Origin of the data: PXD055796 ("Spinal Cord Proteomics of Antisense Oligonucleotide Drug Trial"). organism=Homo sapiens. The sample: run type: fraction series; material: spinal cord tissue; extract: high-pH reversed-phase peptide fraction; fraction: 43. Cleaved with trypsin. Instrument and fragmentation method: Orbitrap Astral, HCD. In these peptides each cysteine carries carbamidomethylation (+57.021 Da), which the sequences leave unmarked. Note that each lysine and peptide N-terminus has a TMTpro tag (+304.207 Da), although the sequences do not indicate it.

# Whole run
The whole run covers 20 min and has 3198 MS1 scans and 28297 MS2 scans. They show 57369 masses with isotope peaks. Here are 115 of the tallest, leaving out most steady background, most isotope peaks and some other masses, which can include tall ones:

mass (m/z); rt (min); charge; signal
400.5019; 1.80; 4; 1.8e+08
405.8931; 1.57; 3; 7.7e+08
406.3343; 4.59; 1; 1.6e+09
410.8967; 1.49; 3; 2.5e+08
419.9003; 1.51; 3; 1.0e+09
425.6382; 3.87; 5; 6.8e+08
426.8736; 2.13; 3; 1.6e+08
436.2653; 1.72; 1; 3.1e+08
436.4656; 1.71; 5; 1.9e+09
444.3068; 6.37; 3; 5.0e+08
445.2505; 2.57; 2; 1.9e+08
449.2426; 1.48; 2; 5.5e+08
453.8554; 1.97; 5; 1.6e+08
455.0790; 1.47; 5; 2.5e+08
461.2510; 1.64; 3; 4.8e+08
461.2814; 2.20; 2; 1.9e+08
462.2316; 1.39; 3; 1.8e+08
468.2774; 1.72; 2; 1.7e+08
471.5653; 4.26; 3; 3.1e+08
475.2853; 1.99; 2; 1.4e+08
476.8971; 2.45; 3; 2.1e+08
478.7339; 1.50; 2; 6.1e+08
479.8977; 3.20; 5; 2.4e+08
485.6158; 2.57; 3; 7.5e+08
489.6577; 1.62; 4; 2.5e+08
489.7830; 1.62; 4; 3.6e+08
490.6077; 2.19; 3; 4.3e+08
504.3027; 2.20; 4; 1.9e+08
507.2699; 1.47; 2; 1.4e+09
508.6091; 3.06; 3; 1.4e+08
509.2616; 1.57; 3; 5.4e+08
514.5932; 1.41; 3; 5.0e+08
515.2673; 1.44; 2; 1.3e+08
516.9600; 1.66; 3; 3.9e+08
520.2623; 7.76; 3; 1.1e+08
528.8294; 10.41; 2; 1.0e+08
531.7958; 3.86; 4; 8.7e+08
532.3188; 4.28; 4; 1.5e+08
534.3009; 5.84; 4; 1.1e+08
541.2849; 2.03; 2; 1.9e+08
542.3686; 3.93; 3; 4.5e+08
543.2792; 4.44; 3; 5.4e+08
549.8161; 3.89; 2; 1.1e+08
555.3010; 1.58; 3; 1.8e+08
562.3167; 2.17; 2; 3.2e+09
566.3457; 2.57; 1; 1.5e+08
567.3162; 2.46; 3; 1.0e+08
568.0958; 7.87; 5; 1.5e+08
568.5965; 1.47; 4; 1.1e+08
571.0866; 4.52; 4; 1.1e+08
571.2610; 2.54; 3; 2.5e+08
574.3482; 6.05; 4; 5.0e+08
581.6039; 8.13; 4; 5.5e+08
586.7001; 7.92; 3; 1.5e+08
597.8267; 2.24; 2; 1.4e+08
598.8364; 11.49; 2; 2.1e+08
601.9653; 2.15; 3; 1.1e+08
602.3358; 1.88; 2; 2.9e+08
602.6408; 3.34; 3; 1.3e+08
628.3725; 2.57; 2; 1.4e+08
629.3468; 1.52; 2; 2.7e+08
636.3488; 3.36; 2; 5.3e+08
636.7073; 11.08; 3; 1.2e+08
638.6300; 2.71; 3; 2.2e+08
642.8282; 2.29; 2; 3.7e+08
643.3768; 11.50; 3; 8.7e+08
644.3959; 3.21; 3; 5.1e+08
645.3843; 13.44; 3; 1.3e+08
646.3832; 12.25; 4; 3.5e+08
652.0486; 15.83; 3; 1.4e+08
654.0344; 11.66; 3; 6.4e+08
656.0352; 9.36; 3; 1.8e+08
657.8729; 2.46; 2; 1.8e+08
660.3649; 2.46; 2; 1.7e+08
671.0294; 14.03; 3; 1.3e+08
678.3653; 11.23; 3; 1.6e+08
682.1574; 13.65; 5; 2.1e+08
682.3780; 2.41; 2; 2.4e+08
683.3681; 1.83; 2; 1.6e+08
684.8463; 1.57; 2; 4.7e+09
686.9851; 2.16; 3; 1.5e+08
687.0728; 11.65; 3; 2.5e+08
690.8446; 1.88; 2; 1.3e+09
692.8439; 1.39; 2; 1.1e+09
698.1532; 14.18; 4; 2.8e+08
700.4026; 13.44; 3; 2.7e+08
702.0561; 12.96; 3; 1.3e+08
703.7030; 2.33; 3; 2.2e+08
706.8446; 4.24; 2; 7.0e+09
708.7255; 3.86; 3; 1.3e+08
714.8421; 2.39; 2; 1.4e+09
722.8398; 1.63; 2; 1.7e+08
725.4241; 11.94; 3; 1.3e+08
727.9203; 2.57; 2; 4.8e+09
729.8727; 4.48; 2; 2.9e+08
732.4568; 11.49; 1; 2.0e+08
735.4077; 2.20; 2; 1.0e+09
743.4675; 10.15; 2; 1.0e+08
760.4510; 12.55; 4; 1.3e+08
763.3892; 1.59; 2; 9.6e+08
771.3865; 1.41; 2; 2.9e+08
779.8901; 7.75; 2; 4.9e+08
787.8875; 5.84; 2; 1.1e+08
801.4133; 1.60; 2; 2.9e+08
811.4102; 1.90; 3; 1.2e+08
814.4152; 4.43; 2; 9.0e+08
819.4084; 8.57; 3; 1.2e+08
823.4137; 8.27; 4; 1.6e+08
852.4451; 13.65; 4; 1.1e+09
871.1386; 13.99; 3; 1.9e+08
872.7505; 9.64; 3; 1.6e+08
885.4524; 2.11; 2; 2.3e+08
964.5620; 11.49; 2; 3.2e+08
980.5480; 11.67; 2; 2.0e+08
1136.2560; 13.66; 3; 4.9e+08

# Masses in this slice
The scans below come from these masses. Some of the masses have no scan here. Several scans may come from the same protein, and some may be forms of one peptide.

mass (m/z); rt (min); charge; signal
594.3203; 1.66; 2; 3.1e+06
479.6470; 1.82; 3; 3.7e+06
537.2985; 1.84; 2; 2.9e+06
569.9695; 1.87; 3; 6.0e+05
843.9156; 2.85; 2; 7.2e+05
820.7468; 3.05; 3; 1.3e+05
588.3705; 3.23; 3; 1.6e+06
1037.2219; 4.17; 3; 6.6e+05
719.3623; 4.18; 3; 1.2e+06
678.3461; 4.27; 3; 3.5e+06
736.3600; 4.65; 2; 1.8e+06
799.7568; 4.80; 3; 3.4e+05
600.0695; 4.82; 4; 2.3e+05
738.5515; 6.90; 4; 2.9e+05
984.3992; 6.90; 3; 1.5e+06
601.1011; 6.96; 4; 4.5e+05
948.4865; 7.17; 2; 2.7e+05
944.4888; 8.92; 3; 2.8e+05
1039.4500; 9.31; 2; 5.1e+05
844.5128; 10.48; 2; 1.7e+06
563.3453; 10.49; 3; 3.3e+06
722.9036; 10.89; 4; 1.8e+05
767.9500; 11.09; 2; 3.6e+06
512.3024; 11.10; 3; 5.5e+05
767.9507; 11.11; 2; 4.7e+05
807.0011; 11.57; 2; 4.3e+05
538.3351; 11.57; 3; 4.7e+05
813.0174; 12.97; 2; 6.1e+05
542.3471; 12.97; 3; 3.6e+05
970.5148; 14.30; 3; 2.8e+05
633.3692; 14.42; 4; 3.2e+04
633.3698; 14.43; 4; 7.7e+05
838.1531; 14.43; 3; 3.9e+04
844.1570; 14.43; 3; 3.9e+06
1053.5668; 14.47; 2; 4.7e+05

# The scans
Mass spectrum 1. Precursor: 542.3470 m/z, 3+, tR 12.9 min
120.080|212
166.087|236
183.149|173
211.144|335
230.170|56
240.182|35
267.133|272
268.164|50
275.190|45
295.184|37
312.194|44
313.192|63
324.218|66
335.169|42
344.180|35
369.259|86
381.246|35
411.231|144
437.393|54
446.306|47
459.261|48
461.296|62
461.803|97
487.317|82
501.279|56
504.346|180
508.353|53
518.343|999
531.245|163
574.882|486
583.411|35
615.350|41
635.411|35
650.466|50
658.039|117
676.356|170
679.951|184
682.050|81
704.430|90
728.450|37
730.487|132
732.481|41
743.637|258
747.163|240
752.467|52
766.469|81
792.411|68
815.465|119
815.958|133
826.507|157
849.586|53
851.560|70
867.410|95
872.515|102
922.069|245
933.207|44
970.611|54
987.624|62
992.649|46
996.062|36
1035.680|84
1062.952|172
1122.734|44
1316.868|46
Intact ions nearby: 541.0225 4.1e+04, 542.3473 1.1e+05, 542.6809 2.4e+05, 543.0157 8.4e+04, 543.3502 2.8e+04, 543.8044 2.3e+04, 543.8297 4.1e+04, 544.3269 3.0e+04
Top hit: KQGLLPLTF (almost certain, 99%)
Ion assignments: 518.343 b4++, 574.882 b5++, 267.133 y2+, 166.087 y1+, 120.080 imm. F, 679.951 b7++, 730.487 b8++, 461.803 b3++, 369.259 b1++, 1035.680 b4+, 459.261 y4-H2O+, 312.194 internal PLT, 381.246 internal GLLP

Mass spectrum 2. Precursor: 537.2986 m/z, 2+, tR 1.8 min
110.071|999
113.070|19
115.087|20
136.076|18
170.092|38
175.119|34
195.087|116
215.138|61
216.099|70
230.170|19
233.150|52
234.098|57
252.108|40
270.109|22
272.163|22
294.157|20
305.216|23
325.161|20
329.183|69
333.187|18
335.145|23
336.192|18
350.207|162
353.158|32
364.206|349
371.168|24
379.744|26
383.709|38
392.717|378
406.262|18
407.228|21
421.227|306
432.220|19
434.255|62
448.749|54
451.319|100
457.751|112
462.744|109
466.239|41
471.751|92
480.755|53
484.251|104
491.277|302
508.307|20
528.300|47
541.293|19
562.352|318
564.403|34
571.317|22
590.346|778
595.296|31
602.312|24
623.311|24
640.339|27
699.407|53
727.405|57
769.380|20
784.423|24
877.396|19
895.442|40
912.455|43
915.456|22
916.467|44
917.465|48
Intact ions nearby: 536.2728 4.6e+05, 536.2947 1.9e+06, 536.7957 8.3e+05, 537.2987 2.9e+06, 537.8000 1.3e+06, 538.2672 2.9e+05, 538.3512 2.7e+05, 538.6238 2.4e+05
Top hit: EGVHGGTL (almost certain, 99%)
Ion assignments: 110.071 imm. H, 590.346 b3+, 392.717 b5++, 364.206 b4++, 562.352 a3+, 421.227 b6++, 491.277 b2+, 195.087 internal HG, 462.744 b7-H2O++, 484.251 y5+, 471.751 b7++, 216.099 internal GGT, 329.183 y4-H2O+, 434.255 b1+, 215.138 y2-H2O+, 727.405 b4+, 699.407 a4+, 233.150 y2+, 466.239 y5-H2O+, 252.108 internal HGG, 383.709 b5-H2O++, 353.158 internal HGGT, 640.339 y7+, 784.423 b5+, 305.216 cleaved tag, 272.163 y3-H2O+, 294.157 internal GVH, 406.262 a1+

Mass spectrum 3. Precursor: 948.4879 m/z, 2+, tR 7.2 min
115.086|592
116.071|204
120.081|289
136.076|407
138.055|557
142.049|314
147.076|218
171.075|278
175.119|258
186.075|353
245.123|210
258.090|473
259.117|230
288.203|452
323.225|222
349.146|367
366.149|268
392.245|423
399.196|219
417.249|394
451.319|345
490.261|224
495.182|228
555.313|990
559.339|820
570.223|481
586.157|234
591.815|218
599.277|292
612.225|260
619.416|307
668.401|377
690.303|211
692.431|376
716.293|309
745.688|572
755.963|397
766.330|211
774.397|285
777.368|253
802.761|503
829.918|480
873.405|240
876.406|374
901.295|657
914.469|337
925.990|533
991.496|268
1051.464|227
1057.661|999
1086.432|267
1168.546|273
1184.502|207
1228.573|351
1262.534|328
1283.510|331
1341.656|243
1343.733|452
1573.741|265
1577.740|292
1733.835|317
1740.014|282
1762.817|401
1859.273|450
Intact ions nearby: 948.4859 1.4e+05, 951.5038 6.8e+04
Top hit: SYIPQNDDELELR (almost certain, 99%)
Ion assignments: 555.313 b2+, 288.203 y2+, 392.245 b1+, 136.076 imm. Y, 417.249 y3+, 668.401 b3+, 1228.573 y10+, 774.397 y6+, 175.119 y1+, 1341.656 y11+

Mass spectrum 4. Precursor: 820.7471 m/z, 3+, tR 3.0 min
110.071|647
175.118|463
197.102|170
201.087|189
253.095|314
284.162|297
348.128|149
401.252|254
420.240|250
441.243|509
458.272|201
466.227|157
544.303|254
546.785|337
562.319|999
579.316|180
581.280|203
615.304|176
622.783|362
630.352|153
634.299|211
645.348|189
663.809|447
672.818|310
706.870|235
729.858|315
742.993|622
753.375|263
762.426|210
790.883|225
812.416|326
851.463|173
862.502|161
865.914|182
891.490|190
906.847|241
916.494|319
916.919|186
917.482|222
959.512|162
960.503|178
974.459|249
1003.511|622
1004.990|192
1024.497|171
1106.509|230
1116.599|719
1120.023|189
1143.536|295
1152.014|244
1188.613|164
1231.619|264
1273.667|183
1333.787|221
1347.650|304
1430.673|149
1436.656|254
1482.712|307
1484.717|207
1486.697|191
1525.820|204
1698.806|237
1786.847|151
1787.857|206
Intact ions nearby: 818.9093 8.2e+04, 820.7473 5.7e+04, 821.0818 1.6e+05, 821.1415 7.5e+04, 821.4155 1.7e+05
Top hit: EAGLSQSHDDLSNATATPSVR (highly likely, 90%)
Ion assignments: 562.319 b3+, 1116.599 y11+, 110.071 imm. H, 1003.511 y10+, 441.243 y4-NH3+, 175.118 y1+, 663.809 b10-H2O++, 916.494 y9+, 672.818 b10++, 284.162 internal PSV, 1231.619 y12+, 544.303 b3-H2O+, 1698.806 y16+, 762.426 b5+, 458.272 y4+, 1004.990 y20-H2O++, 960.503 b7-NH3+, 615.304 b9++, 959.512 b7-H2O+, 630.352 y6+

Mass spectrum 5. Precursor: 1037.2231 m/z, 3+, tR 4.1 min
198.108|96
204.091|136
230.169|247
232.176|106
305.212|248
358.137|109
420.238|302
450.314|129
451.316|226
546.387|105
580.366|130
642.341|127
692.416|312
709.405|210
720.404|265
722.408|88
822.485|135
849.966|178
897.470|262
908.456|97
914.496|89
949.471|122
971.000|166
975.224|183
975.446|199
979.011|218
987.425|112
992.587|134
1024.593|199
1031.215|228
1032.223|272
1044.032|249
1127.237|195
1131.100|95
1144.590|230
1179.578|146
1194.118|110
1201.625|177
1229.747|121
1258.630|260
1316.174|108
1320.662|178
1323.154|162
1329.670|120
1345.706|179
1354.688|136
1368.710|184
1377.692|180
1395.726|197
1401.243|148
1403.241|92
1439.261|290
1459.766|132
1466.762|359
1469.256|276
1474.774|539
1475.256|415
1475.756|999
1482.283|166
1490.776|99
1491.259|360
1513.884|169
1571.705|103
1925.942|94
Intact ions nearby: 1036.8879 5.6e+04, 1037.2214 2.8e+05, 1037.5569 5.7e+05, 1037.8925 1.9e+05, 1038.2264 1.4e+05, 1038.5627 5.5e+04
Top hit: DKGDEEEEGEEKLEEK (almost certain, 99%)
Ion assignments: 692.416 y6++, 420.238 b1+, 897.470 y15+++, 305.212 cleaved tag, 1144.590 b12++, 1031.215 precursor-H2O+++, 451.316 y1+, 979.011 y11++, 709.405 y3+, 1024.593 b4+, 1345.706 y15++, 849.966 y9++, 822.485 y4+, 580.366 y2+, 914.496 y10++

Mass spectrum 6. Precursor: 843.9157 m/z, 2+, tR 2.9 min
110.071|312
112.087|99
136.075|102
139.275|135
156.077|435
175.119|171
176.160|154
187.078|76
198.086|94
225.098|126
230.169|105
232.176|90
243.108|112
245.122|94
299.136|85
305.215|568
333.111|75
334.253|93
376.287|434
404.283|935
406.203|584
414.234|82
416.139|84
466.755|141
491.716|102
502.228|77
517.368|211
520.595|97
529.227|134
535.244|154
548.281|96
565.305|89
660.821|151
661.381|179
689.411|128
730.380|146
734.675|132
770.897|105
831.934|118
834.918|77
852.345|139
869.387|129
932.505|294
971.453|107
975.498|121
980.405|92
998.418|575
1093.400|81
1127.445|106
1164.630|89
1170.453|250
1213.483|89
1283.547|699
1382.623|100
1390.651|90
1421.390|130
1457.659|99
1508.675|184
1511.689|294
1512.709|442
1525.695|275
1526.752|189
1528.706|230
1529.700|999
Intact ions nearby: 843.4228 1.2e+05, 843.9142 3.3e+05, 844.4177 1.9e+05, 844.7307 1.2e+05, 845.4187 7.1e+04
Top hit: VIGDENYGEGSSR (almost certain, 99%)
Ion assignments: 404.283 b1+, 1283.547 y12+, 406.203 y4+, 998.418 y9+, 305.215 cleaved tag, 1512.709 b12+, 376.287 a1+, 932.505 b6+, 1170.453 y11+, 517.368 b2+, 175.119 y1+, 535.244 y5+, 852.345 y8-NH3+, 869.387 y8+, 689.411 b4+, 136.075 imm. Y, 112.087 imm. R-NH3, 245.122 y2-NH3+, 980.405 y9-H2O+, 416.139 internal GDEN, 834.918 precursor-H2O++

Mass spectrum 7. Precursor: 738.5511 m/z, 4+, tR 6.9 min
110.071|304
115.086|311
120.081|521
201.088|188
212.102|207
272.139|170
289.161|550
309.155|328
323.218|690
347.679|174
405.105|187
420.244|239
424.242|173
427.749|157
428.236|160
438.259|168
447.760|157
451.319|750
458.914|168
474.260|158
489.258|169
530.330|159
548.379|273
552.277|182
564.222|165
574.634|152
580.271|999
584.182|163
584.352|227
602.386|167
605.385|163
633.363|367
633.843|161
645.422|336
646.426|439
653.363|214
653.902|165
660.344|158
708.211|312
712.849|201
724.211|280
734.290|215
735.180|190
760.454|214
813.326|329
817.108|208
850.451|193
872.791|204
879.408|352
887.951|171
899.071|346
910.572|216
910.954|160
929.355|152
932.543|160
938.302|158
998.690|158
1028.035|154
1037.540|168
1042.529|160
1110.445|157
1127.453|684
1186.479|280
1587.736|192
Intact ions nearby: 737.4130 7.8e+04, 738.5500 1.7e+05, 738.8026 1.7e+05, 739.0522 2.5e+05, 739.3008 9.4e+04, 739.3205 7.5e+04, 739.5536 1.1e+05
Top hit: DCPQECDCPPNFPTAMYCDNR (highly likely, 90%)
Ion assignments: 580.271 b2+, 1127.453 y9+, 289.161 y2+, 120.081 imm. F, 309.155 internal PPN, 1186.479 y19++, 420.244 b1+, 734.290 precursor-NH3++++, 405.105 internal ECD, 552.277 a2+, 272.139 y2-NH3+, 564.222 y4+, 1110.445 y9-NH3+, 929.355 y7+

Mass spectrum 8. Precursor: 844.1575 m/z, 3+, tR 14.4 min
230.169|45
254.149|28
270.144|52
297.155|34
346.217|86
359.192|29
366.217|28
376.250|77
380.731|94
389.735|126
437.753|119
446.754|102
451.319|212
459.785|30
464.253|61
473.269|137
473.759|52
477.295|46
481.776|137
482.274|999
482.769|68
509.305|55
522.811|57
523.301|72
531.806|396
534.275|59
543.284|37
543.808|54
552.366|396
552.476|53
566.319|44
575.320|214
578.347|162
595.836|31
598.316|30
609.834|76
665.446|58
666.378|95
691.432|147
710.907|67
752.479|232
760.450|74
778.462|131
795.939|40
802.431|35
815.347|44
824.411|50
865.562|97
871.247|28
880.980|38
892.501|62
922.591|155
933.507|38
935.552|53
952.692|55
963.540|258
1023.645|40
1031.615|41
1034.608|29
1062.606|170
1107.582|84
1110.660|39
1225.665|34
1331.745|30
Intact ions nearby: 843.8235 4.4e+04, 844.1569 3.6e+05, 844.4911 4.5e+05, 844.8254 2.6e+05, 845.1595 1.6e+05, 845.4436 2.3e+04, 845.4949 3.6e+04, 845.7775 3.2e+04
Top hit: ATTLSNAVSSLASTGLSLTK (almost certain, 99%)
Ion assignments: 552.366 y2+, 963.540 b7+, 752.479 y4+, 451.319 y1+, 1062.606 b8+, 578.347 b3+, 922.591 y6+, 691.432 b4+, 778.462 b5+, 865.562 y5+, 376.250 b1+, 760.450 b5-H2O+, 892.501 b6+, 665.446 y3+, 477.295 b2+, 1023.645 y7+, 1110.660 y8+, 1331.745 b11-H2O+, 1034.608 a8+, 359.192 internal SSLA

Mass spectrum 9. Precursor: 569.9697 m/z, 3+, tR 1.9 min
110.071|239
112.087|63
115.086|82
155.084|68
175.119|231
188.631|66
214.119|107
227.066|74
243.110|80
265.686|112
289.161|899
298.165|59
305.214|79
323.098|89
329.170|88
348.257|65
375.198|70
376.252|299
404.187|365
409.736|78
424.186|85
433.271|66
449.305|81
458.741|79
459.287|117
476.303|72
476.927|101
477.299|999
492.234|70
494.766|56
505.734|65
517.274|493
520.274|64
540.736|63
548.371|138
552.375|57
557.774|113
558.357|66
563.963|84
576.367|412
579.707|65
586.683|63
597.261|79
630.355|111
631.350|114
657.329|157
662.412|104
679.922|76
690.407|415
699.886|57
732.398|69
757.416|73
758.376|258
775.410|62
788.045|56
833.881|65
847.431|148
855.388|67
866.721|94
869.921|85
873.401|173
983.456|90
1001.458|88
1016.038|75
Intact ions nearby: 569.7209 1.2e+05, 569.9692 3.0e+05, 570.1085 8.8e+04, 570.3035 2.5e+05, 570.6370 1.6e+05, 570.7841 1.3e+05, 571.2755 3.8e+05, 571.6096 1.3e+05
Top hit: ATVNQDTRLDN(deam)R (highly likely, 85%); alternatively something else (less likely, 15%)
Ion assignments: 477.299 b2+, 690.407 b4+, 576.367 b3+, 376.252 b1+, 758.376 y6-NH3+, 175.119 y1+, 873.401 y7-NH3+, 657.329 y5-NH3+, 548.371 a3+, 459.287 b2-H2O+, 214.119 internal VN, 662.412 a4+, 329.170 y5-NH3++, 1001.458 y8-NH3+, 563.963 precursor-H2O+++, 449.305 a2+, 243.110 internal NQ, 305.214 cleaved tag, 558.357 b3-H2O+, 348.257 a1+, 112.087 imm. R-NH3, 775.410 y6+

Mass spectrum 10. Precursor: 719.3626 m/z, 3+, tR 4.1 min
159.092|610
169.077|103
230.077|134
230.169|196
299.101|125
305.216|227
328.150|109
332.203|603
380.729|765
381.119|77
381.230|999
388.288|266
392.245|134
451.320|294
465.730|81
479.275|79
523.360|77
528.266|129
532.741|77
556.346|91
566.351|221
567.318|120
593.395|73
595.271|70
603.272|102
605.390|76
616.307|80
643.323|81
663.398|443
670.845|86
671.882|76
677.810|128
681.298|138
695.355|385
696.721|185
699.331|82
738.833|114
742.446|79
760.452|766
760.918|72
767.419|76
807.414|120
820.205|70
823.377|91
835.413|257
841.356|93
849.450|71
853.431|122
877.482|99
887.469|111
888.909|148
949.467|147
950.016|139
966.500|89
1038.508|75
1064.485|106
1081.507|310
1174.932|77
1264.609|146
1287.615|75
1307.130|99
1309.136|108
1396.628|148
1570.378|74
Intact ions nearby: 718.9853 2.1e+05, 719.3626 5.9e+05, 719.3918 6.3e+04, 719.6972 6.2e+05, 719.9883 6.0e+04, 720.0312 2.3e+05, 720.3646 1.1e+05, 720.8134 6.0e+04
Top hit: SSSER(cit)NDWEPPDK (about even, 60%); alternatively SSSERN(deam)DWEPPDK (less likely, 30%)
Ion assignments (top candidate): 760.452 y4+, 380.729 y4++, 159.092 imm. W, 332.203 y3++, 663.398 y3+, 695.355 b4+, 1081.507 b7+, 451.320 y1+, 835.413 b5-NH3+, 305.216 cleaved tag, 566.351 y2+, 1396.628 b9+, 949.467 b6-NH3+, 230.077 internal ND, 392.245 b1+, 738.833 b10-NH3++, 1064.485 b7-NH3+, 742.446 y4-H2O+, 479.275 b2+, 532.741 b7-NH3++, 1287.615 y8-NH3+

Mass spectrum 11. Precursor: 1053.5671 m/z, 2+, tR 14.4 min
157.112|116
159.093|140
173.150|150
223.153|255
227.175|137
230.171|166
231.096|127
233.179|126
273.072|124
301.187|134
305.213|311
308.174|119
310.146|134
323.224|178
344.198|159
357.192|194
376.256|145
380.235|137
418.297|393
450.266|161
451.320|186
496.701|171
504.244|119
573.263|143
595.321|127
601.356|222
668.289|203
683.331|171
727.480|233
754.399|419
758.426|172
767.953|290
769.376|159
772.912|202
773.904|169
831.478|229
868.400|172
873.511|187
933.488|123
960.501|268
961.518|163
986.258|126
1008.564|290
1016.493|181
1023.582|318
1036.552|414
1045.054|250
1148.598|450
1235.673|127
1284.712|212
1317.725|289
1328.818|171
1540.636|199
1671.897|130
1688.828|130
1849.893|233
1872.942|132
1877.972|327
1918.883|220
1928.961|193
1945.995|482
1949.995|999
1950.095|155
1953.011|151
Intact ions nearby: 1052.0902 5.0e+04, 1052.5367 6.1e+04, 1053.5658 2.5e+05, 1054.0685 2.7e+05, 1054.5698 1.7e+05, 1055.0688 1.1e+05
Top hit: LGNGVQCLAMGWGLLGR (highly likely, 90%)
Ion assignments: 418.297 b1+, 305.213 cleaved tag, 960.501 y9+, 1045.054 precursor-NH3++, 873.511 b6+, 758.426 y7+, 159.093 imm. W, 1688.828 y16+

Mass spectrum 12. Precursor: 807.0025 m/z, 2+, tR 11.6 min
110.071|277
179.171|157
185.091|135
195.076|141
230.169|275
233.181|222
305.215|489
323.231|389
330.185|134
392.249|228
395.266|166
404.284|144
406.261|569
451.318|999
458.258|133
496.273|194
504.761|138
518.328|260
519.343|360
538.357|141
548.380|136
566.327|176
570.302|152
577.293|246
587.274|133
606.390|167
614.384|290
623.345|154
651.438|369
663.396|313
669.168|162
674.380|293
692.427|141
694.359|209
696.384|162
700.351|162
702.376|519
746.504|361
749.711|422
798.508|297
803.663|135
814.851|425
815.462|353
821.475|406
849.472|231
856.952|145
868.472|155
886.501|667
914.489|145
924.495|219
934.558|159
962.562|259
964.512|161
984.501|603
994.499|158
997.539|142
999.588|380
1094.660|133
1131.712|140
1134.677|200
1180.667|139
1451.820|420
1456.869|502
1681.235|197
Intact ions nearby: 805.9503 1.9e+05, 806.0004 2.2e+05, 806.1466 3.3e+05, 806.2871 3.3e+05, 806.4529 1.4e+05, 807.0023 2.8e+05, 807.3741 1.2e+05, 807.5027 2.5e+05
Top hit: TLSGWILSK (almost certain, 99%)
Ion assignments: 451.318 y1+, 406.261 b1+, 305.215 cleaved tag, 651.438 y3+, 746.504 y4-H2O+, 519.343 b2+, 663.396 b4+, 962.562 b6+, 849.472 b5+, 606.390 b3+, 538.357 y2+, 1094.660 y7+

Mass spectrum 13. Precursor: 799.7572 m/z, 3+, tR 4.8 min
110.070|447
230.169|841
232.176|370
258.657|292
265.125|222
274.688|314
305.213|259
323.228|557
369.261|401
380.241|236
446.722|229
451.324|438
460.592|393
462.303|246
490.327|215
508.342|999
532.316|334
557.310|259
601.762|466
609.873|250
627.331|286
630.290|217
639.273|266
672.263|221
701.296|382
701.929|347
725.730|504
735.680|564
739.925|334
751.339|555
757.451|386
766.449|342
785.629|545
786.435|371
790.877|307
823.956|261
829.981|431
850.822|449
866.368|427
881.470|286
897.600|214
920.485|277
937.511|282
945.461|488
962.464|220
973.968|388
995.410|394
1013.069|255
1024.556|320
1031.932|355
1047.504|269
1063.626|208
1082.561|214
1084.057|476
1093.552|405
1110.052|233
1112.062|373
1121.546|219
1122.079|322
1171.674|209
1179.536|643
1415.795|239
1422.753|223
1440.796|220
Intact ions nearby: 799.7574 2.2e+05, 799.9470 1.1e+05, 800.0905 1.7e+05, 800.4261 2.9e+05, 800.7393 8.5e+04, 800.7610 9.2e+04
Top hit: DDTDDEIAKYDGK (almost certain, 99%)
Ion assignments: 508.342 y2+, 1179.536 b8+, 751.339 b4+, 945.461 b11++, 451.324 y1+, 866.368 b5+, 995.410 b6+, 973.968 b12++, 757.451 y8-H2O++, 786.435 y4+, 701.929 y7++, 766.449 y8++, 881.470 y10++, 823.956 y9++, 305.213 cleaved tag, 609.873 y5++, 490.327 y2-H2O+

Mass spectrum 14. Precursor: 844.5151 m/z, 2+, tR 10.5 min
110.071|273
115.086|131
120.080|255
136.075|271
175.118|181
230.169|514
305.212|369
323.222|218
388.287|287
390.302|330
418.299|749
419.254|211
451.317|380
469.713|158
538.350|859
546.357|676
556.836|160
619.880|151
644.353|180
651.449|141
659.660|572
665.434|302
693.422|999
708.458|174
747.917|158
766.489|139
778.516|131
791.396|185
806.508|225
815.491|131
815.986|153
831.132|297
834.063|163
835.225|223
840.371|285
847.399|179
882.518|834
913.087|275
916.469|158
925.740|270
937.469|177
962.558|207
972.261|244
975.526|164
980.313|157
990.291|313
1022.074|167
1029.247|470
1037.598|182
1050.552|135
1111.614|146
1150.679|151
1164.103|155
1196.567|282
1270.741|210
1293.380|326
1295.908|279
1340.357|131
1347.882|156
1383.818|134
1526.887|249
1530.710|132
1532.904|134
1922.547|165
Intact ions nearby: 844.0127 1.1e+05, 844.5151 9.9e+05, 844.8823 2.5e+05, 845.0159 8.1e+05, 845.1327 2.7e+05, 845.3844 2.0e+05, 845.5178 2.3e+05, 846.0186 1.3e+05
Top hit: LQFISSGLSK (almost certain, 99%)
Ion assignments: 693.422 b3+, 538.350 y2+, 882.518 y6+, 418.299 b1+, 546.357 b2+, 451.317 y1+, 305.212 cleaved tag, 390.302 a1+, 665.434 a3+, 120.080 imm. F, 806.508 b4+, 1270.741 y9+, 962.558 b6-H2O+, 1037.598 b7+, 708.458 y4+, 1150.679 b8+, 651.449 y3+, 778.516 a4+

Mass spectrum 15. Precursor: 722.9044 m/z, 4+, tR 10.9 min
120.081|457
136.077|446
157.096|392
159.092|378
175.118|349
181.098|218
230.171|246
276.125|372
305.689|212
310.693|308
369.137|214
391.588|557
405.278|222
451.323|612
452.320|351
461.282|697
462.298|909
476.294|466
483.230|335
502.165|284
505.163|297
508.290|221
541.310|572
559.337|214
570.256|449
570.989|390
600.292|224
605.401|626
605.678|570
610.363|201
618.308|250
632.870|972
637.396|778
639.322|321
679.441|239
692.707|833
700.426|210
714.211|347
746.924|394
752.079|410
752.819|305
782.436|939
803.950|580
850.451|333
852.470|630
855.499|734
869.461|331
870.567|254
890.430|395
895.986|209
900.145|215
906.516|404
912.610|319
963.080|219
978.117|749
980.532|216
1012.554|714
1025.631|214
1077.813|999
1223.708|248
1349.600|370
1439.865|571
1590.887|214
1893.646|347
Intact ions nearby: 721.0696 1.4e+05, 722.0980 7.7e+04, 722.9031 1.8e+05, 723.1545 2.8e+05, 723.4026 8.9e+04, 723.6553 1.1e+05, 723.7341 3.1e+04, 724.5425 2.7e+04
Top hit: WKPPM(ox)IDNPSYQGIWK (more likely than not, 70%); alternatively WKP(ox)PMIDNPSYQGIWK (less likely, 15%); alternatively WKPP(ox)MIDNPSYQGIWK (less likely, 15%)
Ion assignments (top candidate): 632.870 b5++, 462.298 b2++, 637.396 y2+, 852.470 b9++, 451.323 y1+, 803.950 b8++, 570.256 internal PPM(ox)ID, 136.077 imm. Y, 746.924 b7++, 159.092 imm. W, 310.693 y2-NH3++, 895.986 b10++

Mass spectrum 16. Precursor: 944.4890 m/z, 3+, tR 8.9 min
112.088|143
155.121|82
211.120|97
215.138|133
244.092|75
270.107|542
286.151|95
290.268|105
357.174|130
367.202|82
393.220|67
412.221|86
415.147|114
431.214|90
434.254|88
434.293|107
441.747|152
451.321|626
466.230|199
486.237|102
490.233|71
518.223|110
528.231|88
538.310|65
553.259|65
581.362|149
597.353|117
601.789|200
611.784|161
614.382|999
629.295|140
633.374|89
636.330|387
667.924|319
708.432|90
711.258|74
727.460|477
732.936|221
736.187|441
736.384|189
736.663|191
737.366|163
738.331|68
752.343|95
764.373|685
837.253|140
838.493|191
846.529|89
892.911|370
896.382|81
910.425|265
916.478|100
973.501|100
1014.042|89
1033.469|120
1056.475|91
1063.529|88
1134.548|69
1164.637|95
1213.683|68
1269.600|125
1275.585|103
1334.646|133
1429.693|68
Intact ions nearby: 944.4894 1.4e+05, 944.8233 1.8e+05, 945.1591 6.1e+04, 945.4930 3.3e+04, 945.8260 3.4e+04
Top hit: ESDGAPGDLTSLEN(deam)ERQIYK (about even, 50%); alternatively ESDGAPGDLTSLENERQ(deam)IYK (less likely, 30%); alternatively something else (less likely, 20%)
Ion assignments (top candidate): 614.382 y2+, 764.373 b5+, 451.321 y1+, 270.107 internal PGD, 727.460 y3+, 838.493 y4-NH3+, 112.088 imm. R-NH3, 1334.646 b11+, 1033.469 b8+, 597.353 y2-NH3+, 434.293 y1-NH3+, 431.214 internal TSLE, 434.254 b1+, 244.092 internal DGA, 1429.693 b12-H2O+

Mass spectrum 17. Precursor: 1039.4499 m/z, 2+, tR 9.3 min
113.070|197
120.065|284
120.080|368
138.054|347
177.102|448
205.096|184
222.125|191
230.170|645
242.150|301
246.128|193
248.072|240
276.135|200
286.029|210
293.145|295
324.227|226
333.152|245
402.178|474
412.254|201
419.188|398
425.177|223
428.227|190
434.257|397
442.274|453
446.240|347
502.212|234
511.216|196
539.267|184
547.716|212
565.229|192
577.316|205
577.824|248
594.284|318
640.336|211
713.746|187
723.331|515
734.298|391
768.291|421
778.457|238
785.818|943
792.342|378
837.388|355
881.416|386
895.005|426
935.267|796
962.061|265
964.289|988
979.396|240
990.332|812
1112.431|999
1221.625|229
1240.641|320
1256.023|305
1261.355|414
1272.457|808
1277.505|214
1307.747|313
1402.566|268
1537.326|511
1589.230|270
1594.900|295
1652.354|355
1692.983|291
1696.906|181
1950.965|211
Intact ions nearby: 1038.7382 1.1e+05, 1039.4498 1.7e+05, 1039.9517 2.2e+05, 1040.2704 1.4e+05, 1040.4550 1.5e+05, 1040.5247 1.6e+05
Top hit: ECENCDCLQGFQLT (almost certain, 99%)
Ion assignments: 1112.431 b6+, 1272.457 b7+, 723.331 b3+, 434.257 b1+, 120.080 imm. F, 837.388 b4+, 594.284 b2+, 120.065 y1+, 979.396 b5-H2O+

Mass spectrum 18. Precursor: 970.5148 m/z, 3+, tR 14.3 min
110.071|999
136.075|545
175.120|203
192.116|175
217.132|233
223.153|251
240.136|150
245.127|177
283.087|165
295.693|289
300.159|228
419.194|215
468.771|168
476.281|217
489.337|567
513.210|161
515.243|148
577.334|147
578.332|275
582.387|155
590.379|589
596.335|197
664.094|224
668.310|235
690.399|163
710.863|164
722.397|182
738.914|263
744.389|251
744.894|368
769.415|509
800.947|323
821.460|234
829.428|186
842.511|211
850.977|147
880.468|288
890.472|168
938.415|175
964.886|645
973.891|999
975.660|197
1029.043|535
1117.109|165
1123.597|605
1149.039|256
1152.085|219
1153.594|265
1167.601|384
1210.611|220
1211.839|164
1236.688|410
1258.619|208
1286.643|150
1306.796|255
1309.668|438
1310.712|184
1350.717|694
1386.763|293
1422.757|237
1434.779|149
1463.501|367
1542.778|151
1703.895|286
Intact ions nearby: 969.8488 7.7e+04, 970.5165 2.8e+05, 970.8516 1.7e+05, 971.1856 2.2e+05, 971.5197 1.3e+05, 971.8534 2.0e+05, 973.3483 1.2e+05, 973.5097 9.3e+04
Top hit: LATPTYGDLNHLVSATMSGVTTSLR (highly likely, 90%)
Ion assignments: 110.071 imm. H, 1350.717 b10+, 1123.597 b8+, 590.379 b3+, 489.337 b2+, 136.075 imm. Y, 1309.668 y13+, 1236.688 b9+, 744.894 b11++ M+1, 800.947 b12++, 744.389 b11++, 1422.757 y14+, 1210.611 y12+, 1152.085 y22-NH3++, 476.281 y4+, 419.194 internal PTYG, 175.120 y1+, 1542.778 y15-NH3+, 577.334 y5+

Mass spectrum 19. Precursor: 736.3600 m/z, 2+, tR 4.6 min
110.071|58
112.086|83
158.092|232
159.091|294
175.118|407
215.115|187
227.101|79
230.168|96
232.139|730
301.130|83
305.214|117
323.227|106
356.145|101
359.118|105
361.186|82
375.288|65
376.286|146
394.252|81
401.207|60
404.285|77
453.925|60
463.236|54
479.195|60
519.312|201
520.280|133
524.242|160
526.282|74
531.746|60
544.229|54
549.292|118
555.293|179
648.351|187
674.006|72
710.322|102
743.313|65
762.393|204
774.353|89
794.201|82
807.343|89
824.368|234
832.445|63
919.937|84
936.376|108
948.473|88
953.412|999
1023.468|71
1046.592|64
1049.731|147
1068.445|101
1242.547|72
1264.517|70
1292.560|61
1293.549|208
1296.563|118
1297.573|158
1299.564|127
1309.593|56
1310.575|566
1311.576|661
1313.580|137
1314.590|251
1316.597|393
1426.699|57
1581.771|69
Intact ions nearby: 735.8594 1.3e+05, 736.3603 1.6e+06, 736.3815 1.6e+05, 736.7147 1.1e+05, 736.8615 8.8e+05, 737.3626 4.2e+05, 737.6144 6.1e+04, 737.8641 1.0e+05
Top hit: VDENWYEGR (almost certain, 99%)
Ion assignments: 953.412 y7+, 232.139 y2+, 175.118 y1+, 159.091 imm. W, 824.368 y6+, 158.092 y1-NH3+, 762.393 b4+, 519.312 b2+, 215.115 y2-NH3+, 648.351 b3+, 524.242 y4+, 376.286 a1+, 305.214 cleaved tag, 936.376 y7-NH3+, 359.118 internal DEN, 710.322 y5+, 1068.445 y8+, 807.343 y6-NH3+, 948.473 b5+, 112.086 imm. R-NH3, 301.130 internal NW, 361.186 y3+, 404.285 b1+, 479.195 internal WYE

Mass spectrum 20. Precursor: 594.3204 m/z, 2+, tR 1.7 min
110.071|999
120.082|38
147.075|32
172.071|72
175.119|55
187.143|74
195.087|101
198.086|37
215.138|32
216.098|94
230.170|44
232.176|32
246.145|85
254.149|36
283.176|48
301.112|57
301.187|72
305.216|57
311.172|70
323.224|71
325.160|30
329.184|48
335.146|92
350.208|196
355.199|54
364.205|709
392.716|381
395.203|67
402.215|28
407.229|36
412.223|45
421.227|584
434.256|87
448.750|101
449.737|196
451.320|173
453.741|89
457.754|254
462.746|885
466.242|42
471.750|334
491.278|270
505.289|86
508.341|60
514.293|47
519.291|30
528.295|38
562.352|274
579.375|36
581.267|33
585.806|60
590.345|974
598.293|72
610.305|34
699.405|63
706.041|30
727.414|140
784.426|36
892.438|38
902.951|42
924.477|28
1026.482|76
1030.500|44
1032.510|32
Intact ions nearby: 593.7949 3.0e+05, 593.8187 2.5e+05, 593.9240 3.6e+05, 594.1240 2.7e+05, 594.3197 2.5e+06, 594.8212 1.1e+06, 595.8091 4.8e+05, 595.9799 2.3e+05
Compared with scan 2, the neutral mass is about 114.04 Da heavier. Recurring here: that scan's b1+, b2+, b3+, b4++, b5+, b5++, b6++ and b7++. Moved by the same mass: that scan's y5+ to 598.293 (y6+ here).
Top hit: EGVHGGTLN (almost certain, 99%)
Ion assignments: 110.071 imm. H, 590.345 b3+, 462.746 b7-H2O++, 364.205 b4++, 421.227 b6++, 392.716 b5++, 471.750 b7++, 562.352 a3+, 491.278 b2+, 195.087 internal HG, 216.098 internal GGT, 434.256 b1+, 246.145 y2+, 187.143 internal TL-CO, 598.293 y6+, 585.806 precursor-NH3++, 305.216 cleaved tag, 355.199 b4-H2O++, 329.184 y3-H2O+, 412.223 b6-H2O++, 528.295 b8++, 198.086 internal GGT-H2O, 784.426 b5+, 581.267 y6-NH3+, 215.138 internal TL, 519.291 b8-H2O++, 924.477 b7-H2O+

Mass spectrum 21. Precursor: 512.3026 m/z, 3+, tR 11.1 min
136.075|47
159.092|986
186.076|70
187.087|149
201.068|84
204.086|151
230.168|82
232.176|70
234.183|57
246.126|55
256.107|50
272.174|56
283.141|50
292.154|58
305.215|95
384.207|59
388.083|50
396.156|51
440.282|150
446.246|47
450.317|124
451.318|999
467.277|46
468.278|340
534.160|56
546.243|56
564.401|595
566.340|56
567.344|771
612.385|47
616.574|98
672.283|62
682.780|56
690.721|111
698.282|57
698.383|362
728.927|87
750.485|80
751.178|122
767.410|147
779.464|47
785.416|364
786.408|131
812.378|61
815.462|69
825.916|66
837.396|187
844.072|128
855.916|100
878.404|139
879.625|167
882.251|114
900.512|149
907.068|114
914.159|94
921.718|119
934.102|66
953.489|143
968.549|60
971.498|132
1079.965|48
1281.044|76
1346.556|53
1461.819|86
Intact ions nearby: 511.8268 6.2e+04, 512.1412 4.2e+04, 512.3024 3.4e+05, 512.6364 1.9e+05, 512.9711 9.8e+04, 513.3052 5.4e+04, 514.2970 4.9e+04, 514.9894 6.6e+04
Top hit: YVMSWIK (almost certain, 99%)
Ion assignments: 451.318 y1+, 159.092 imm. W, 567.344 b2+, 564.401 y2+, 785.416 b4+, 698.383 b3+, 468.278 b1+, 440.282 a1+, 767.410 b4-H2O+, 953.489 b5-H2O+, 971.498 b5+, 305.215 cleaved tag, 750.485 y3+, 968.549 y5+, 136.075 imm. Y

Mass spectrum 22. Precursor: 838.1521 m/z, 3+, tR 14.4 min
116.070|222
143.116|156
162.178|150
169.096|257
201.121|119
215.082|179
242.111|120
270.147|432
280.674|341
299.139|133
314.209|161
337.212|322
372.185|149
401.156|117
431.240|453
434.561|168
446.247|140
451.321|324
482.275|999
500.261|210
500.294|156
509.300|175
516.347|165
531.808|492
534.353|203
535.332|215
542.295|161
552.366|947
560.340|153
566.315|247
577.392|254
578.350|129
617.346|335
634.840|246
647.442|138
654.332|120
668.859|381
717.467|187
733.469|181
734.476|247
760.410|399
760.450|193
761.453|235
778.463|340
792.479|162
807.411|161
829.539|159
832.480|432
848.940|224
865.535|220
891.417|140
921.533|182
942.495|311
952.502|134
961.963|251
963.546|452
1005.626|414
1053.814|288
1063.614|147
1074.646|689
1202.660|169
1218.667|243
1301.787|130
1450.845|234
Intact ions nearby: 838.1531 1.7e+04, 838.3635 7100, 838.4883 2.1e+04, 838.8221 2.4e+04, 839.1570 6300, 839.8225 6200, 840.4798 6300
Top hit: ATTLSNAVSSLASTGLSLT(-h2o)K (less likely, 30%); alternatively ATTLSNAVSSLASTGLS(-h2o)LTK (less likely, 5%); alternatively something else (more likely than not, 65%)
Ion assignments (top candidate): 1074.646 y8-H2O+, 963.546 b7+, 832.480 precursor-NH3+++, 1005.626 y7+, 778.463 b5+, 451.321 y1+, 734.476 y4+, 1218.667 b10-H2O+, 1450.845 y12+, 534.353 y2+, 760.450 b5-H2O+, 516.347 y2-H2O+, 314.209 internal LSL, 829.539 y5-H2O+, 560.340 b3-H2O+, 647.442 y3+, 578.350 b3+

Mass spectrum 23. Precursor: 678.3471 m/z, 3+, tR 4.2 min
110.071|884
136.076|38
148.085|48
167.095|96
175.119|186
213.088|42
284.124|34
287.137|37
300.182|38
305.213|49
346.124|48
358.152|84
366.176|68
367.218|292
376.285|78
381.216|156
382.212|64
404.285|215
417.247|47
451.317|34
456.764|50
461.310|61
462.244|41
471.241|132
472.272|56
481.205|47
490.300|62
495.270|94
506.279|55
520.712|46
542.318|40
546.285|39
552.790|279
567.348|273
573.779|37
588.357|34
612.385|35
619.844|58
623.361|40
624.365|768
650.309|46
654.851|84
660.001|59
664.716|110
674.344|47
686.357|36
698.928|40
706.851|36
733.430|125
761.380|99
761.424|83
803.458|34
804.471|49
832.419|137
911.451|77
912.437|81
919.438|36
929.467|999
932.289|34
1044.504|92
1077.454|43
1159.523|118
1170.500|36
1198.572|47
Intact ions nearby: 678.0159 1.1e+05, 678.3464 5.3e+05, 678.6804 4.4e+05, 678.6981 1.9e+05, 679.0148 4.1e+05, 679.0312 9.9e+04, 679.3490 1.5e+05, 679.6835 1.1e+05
Top hit: VYGHLDDPASQEIER (almost certain, 99%)
Ion assignments: 929.467 y8+, 110.071 imm. H, 624.365 b3+, 552.790 b7++, 567.348 b2+, 404.285 b1+, 175.119 y1+, 381.216 b4++, 832.419 y7+, 733.430 a4+, 1159.523 y10+, 761.380 y6+, 495.270 b6++, 1044.504 y9+, 358.152 internal YGH, 761.424 b4+, 912.437 y8-NH3+, 376.285 a1+, 911.451 y8-H2O+, 366.176 internal HLD, 305.213 cleaved tag, 481.205 internal HLDD, 674.344 y5+, 417.247 y3+, 213.088 internal DP, 546.285 y4+, 136.076 imm. Y, 287.137 y2-NH3+, 284.124 internal DPA

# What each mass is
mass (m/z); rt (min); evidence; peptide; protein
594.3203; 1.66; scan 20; EGVHGGTLN; PFN2
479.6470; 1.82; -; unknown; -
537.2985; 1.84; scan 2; EGVHGGTL; PFN2
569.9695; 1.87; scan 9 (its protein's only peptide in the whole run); ATVNQDTRLDN(deam)R; DARS1 (rests on one peptide)
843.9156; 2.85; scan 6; VIGDENYGEGSSR; ACO2
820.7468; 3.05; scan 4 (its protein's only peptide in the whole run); EAGLSQSHDDLSNATATPSVR; C2CD2L (rests on one peptide)
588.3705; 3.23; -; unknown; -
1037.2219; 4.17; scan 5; DKGDEEEEGEEKLEEK; CANX
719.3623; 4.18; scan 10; SSSER(cit)NDWEPPDK (site uncertain); SORBS1
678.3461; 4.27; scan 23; VYGHLDDPASQEIER; ACO2
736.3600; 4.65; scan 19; VDENWYEGR; SORBS1
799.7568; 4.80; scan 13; DDTDDEIAKYDGK; CANX
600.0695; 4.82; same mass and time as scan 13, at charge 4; DDTDDEIAKYDGK; CANX
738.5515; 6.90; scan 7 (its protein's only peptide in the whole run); DCPQECDCPPNFPTAMYCDNR; FMOD (rests on one peptide)
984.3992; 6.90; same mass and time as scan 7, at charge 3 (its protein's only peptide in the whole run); DCPQECDCPPNFPTAMYCDNR; FMOD (rests on one peptide)
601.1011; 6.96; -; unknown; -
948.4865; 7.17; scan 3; SYIPQNDDELELR; SORBS1
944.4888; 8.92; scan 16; ESDGAPGDLTSLEN(deam)ERQIYK (uncertain); SORBS1, if the peptide is right
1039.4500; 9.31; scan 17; ECENCDCLQGFQLT; TUBB3
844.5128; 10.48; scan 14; LQFISSGLSK; ACO2
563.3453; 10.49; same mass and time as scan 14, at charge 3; LQFISSGLSK; ACO2
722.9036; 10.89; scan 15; WKPPM(ox)IDNPSYQGIWK (site uncertain); CANX
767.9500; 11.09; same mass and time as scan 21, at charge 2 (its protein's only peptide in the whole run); YVMSWIK; METAP2 (rests on one peptide)
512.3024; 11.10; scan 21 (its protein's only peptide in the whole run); YVMSWIK; METAP2 (rests on one peptide)
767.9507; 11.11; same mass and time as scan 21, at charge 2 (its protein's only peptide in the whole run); YVMSWIK; METAP2 (rests on one peptide)
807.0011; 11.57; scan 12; TLSGWILSK; CANX
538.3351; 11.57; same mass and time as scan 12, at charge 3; TLSGWILSK; CANX
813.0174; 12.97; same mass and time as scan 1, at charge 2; KQGLLPLTF; ACO2
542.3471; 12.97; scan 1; KQGLLPLTF; ACO2
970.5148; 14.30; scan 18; LATPTYGDLNHLVSATMSGVTTSLR; TUBB3
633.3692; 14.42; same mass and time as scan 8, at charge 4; ATTLSNAVSSLASTGLSLTK; PICALM
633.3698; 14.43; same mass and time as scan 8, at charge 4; ATTLSNAVSSLASTGLSLTK; PICALM
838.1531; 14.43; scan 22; ATTLSNAVSSLASTGLSLT(-h2o)K (only a guess); PICALM, if the peptide is right
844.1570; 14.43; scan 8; ATTLSNAVSSLASTGLSLTK; PICALM
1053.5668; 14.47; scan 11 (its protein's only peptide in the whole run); LGNGVQCLAMGWGLLGR; ELANE (rests on one peptide)

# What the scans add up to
- Scans 1, 6, 14 and 23: 4 peptides of Aconitate hydratase, mitochondrial (ACO2, Q99798). These scans cover residues 70-84, 108-117, 659-671 and 701-709 of its 780 residues.
- Scans 2 and 20: 2 peptides of Isoform IIb of Profilin-2 (PFN2, P35080-2). These scans cover residues 117-125 of its 140 residues.
- Scans 3, 10 and 19: 3 peptides of Sorbin and SH3 domain-containing protein 1 (SORBS1, Q9BX66). These scans cover residues 509-521, 900-908 and 1241-1253 of its 1292 residues. Scan 16 may belong here too.
- Scans 5, 12, 13 and 15: 4 peptides of Calnexin (CANX, P27824). These scans cover residues 79-87, 91-103, 383-398 and 536-551 of its 592 residues.
- Scans 17 and 18: 2 peptides of Tubulin beta-3 chain (TUBB3, Q13509). These scans cover residues 123-136 and 217-241 of its 450 residues.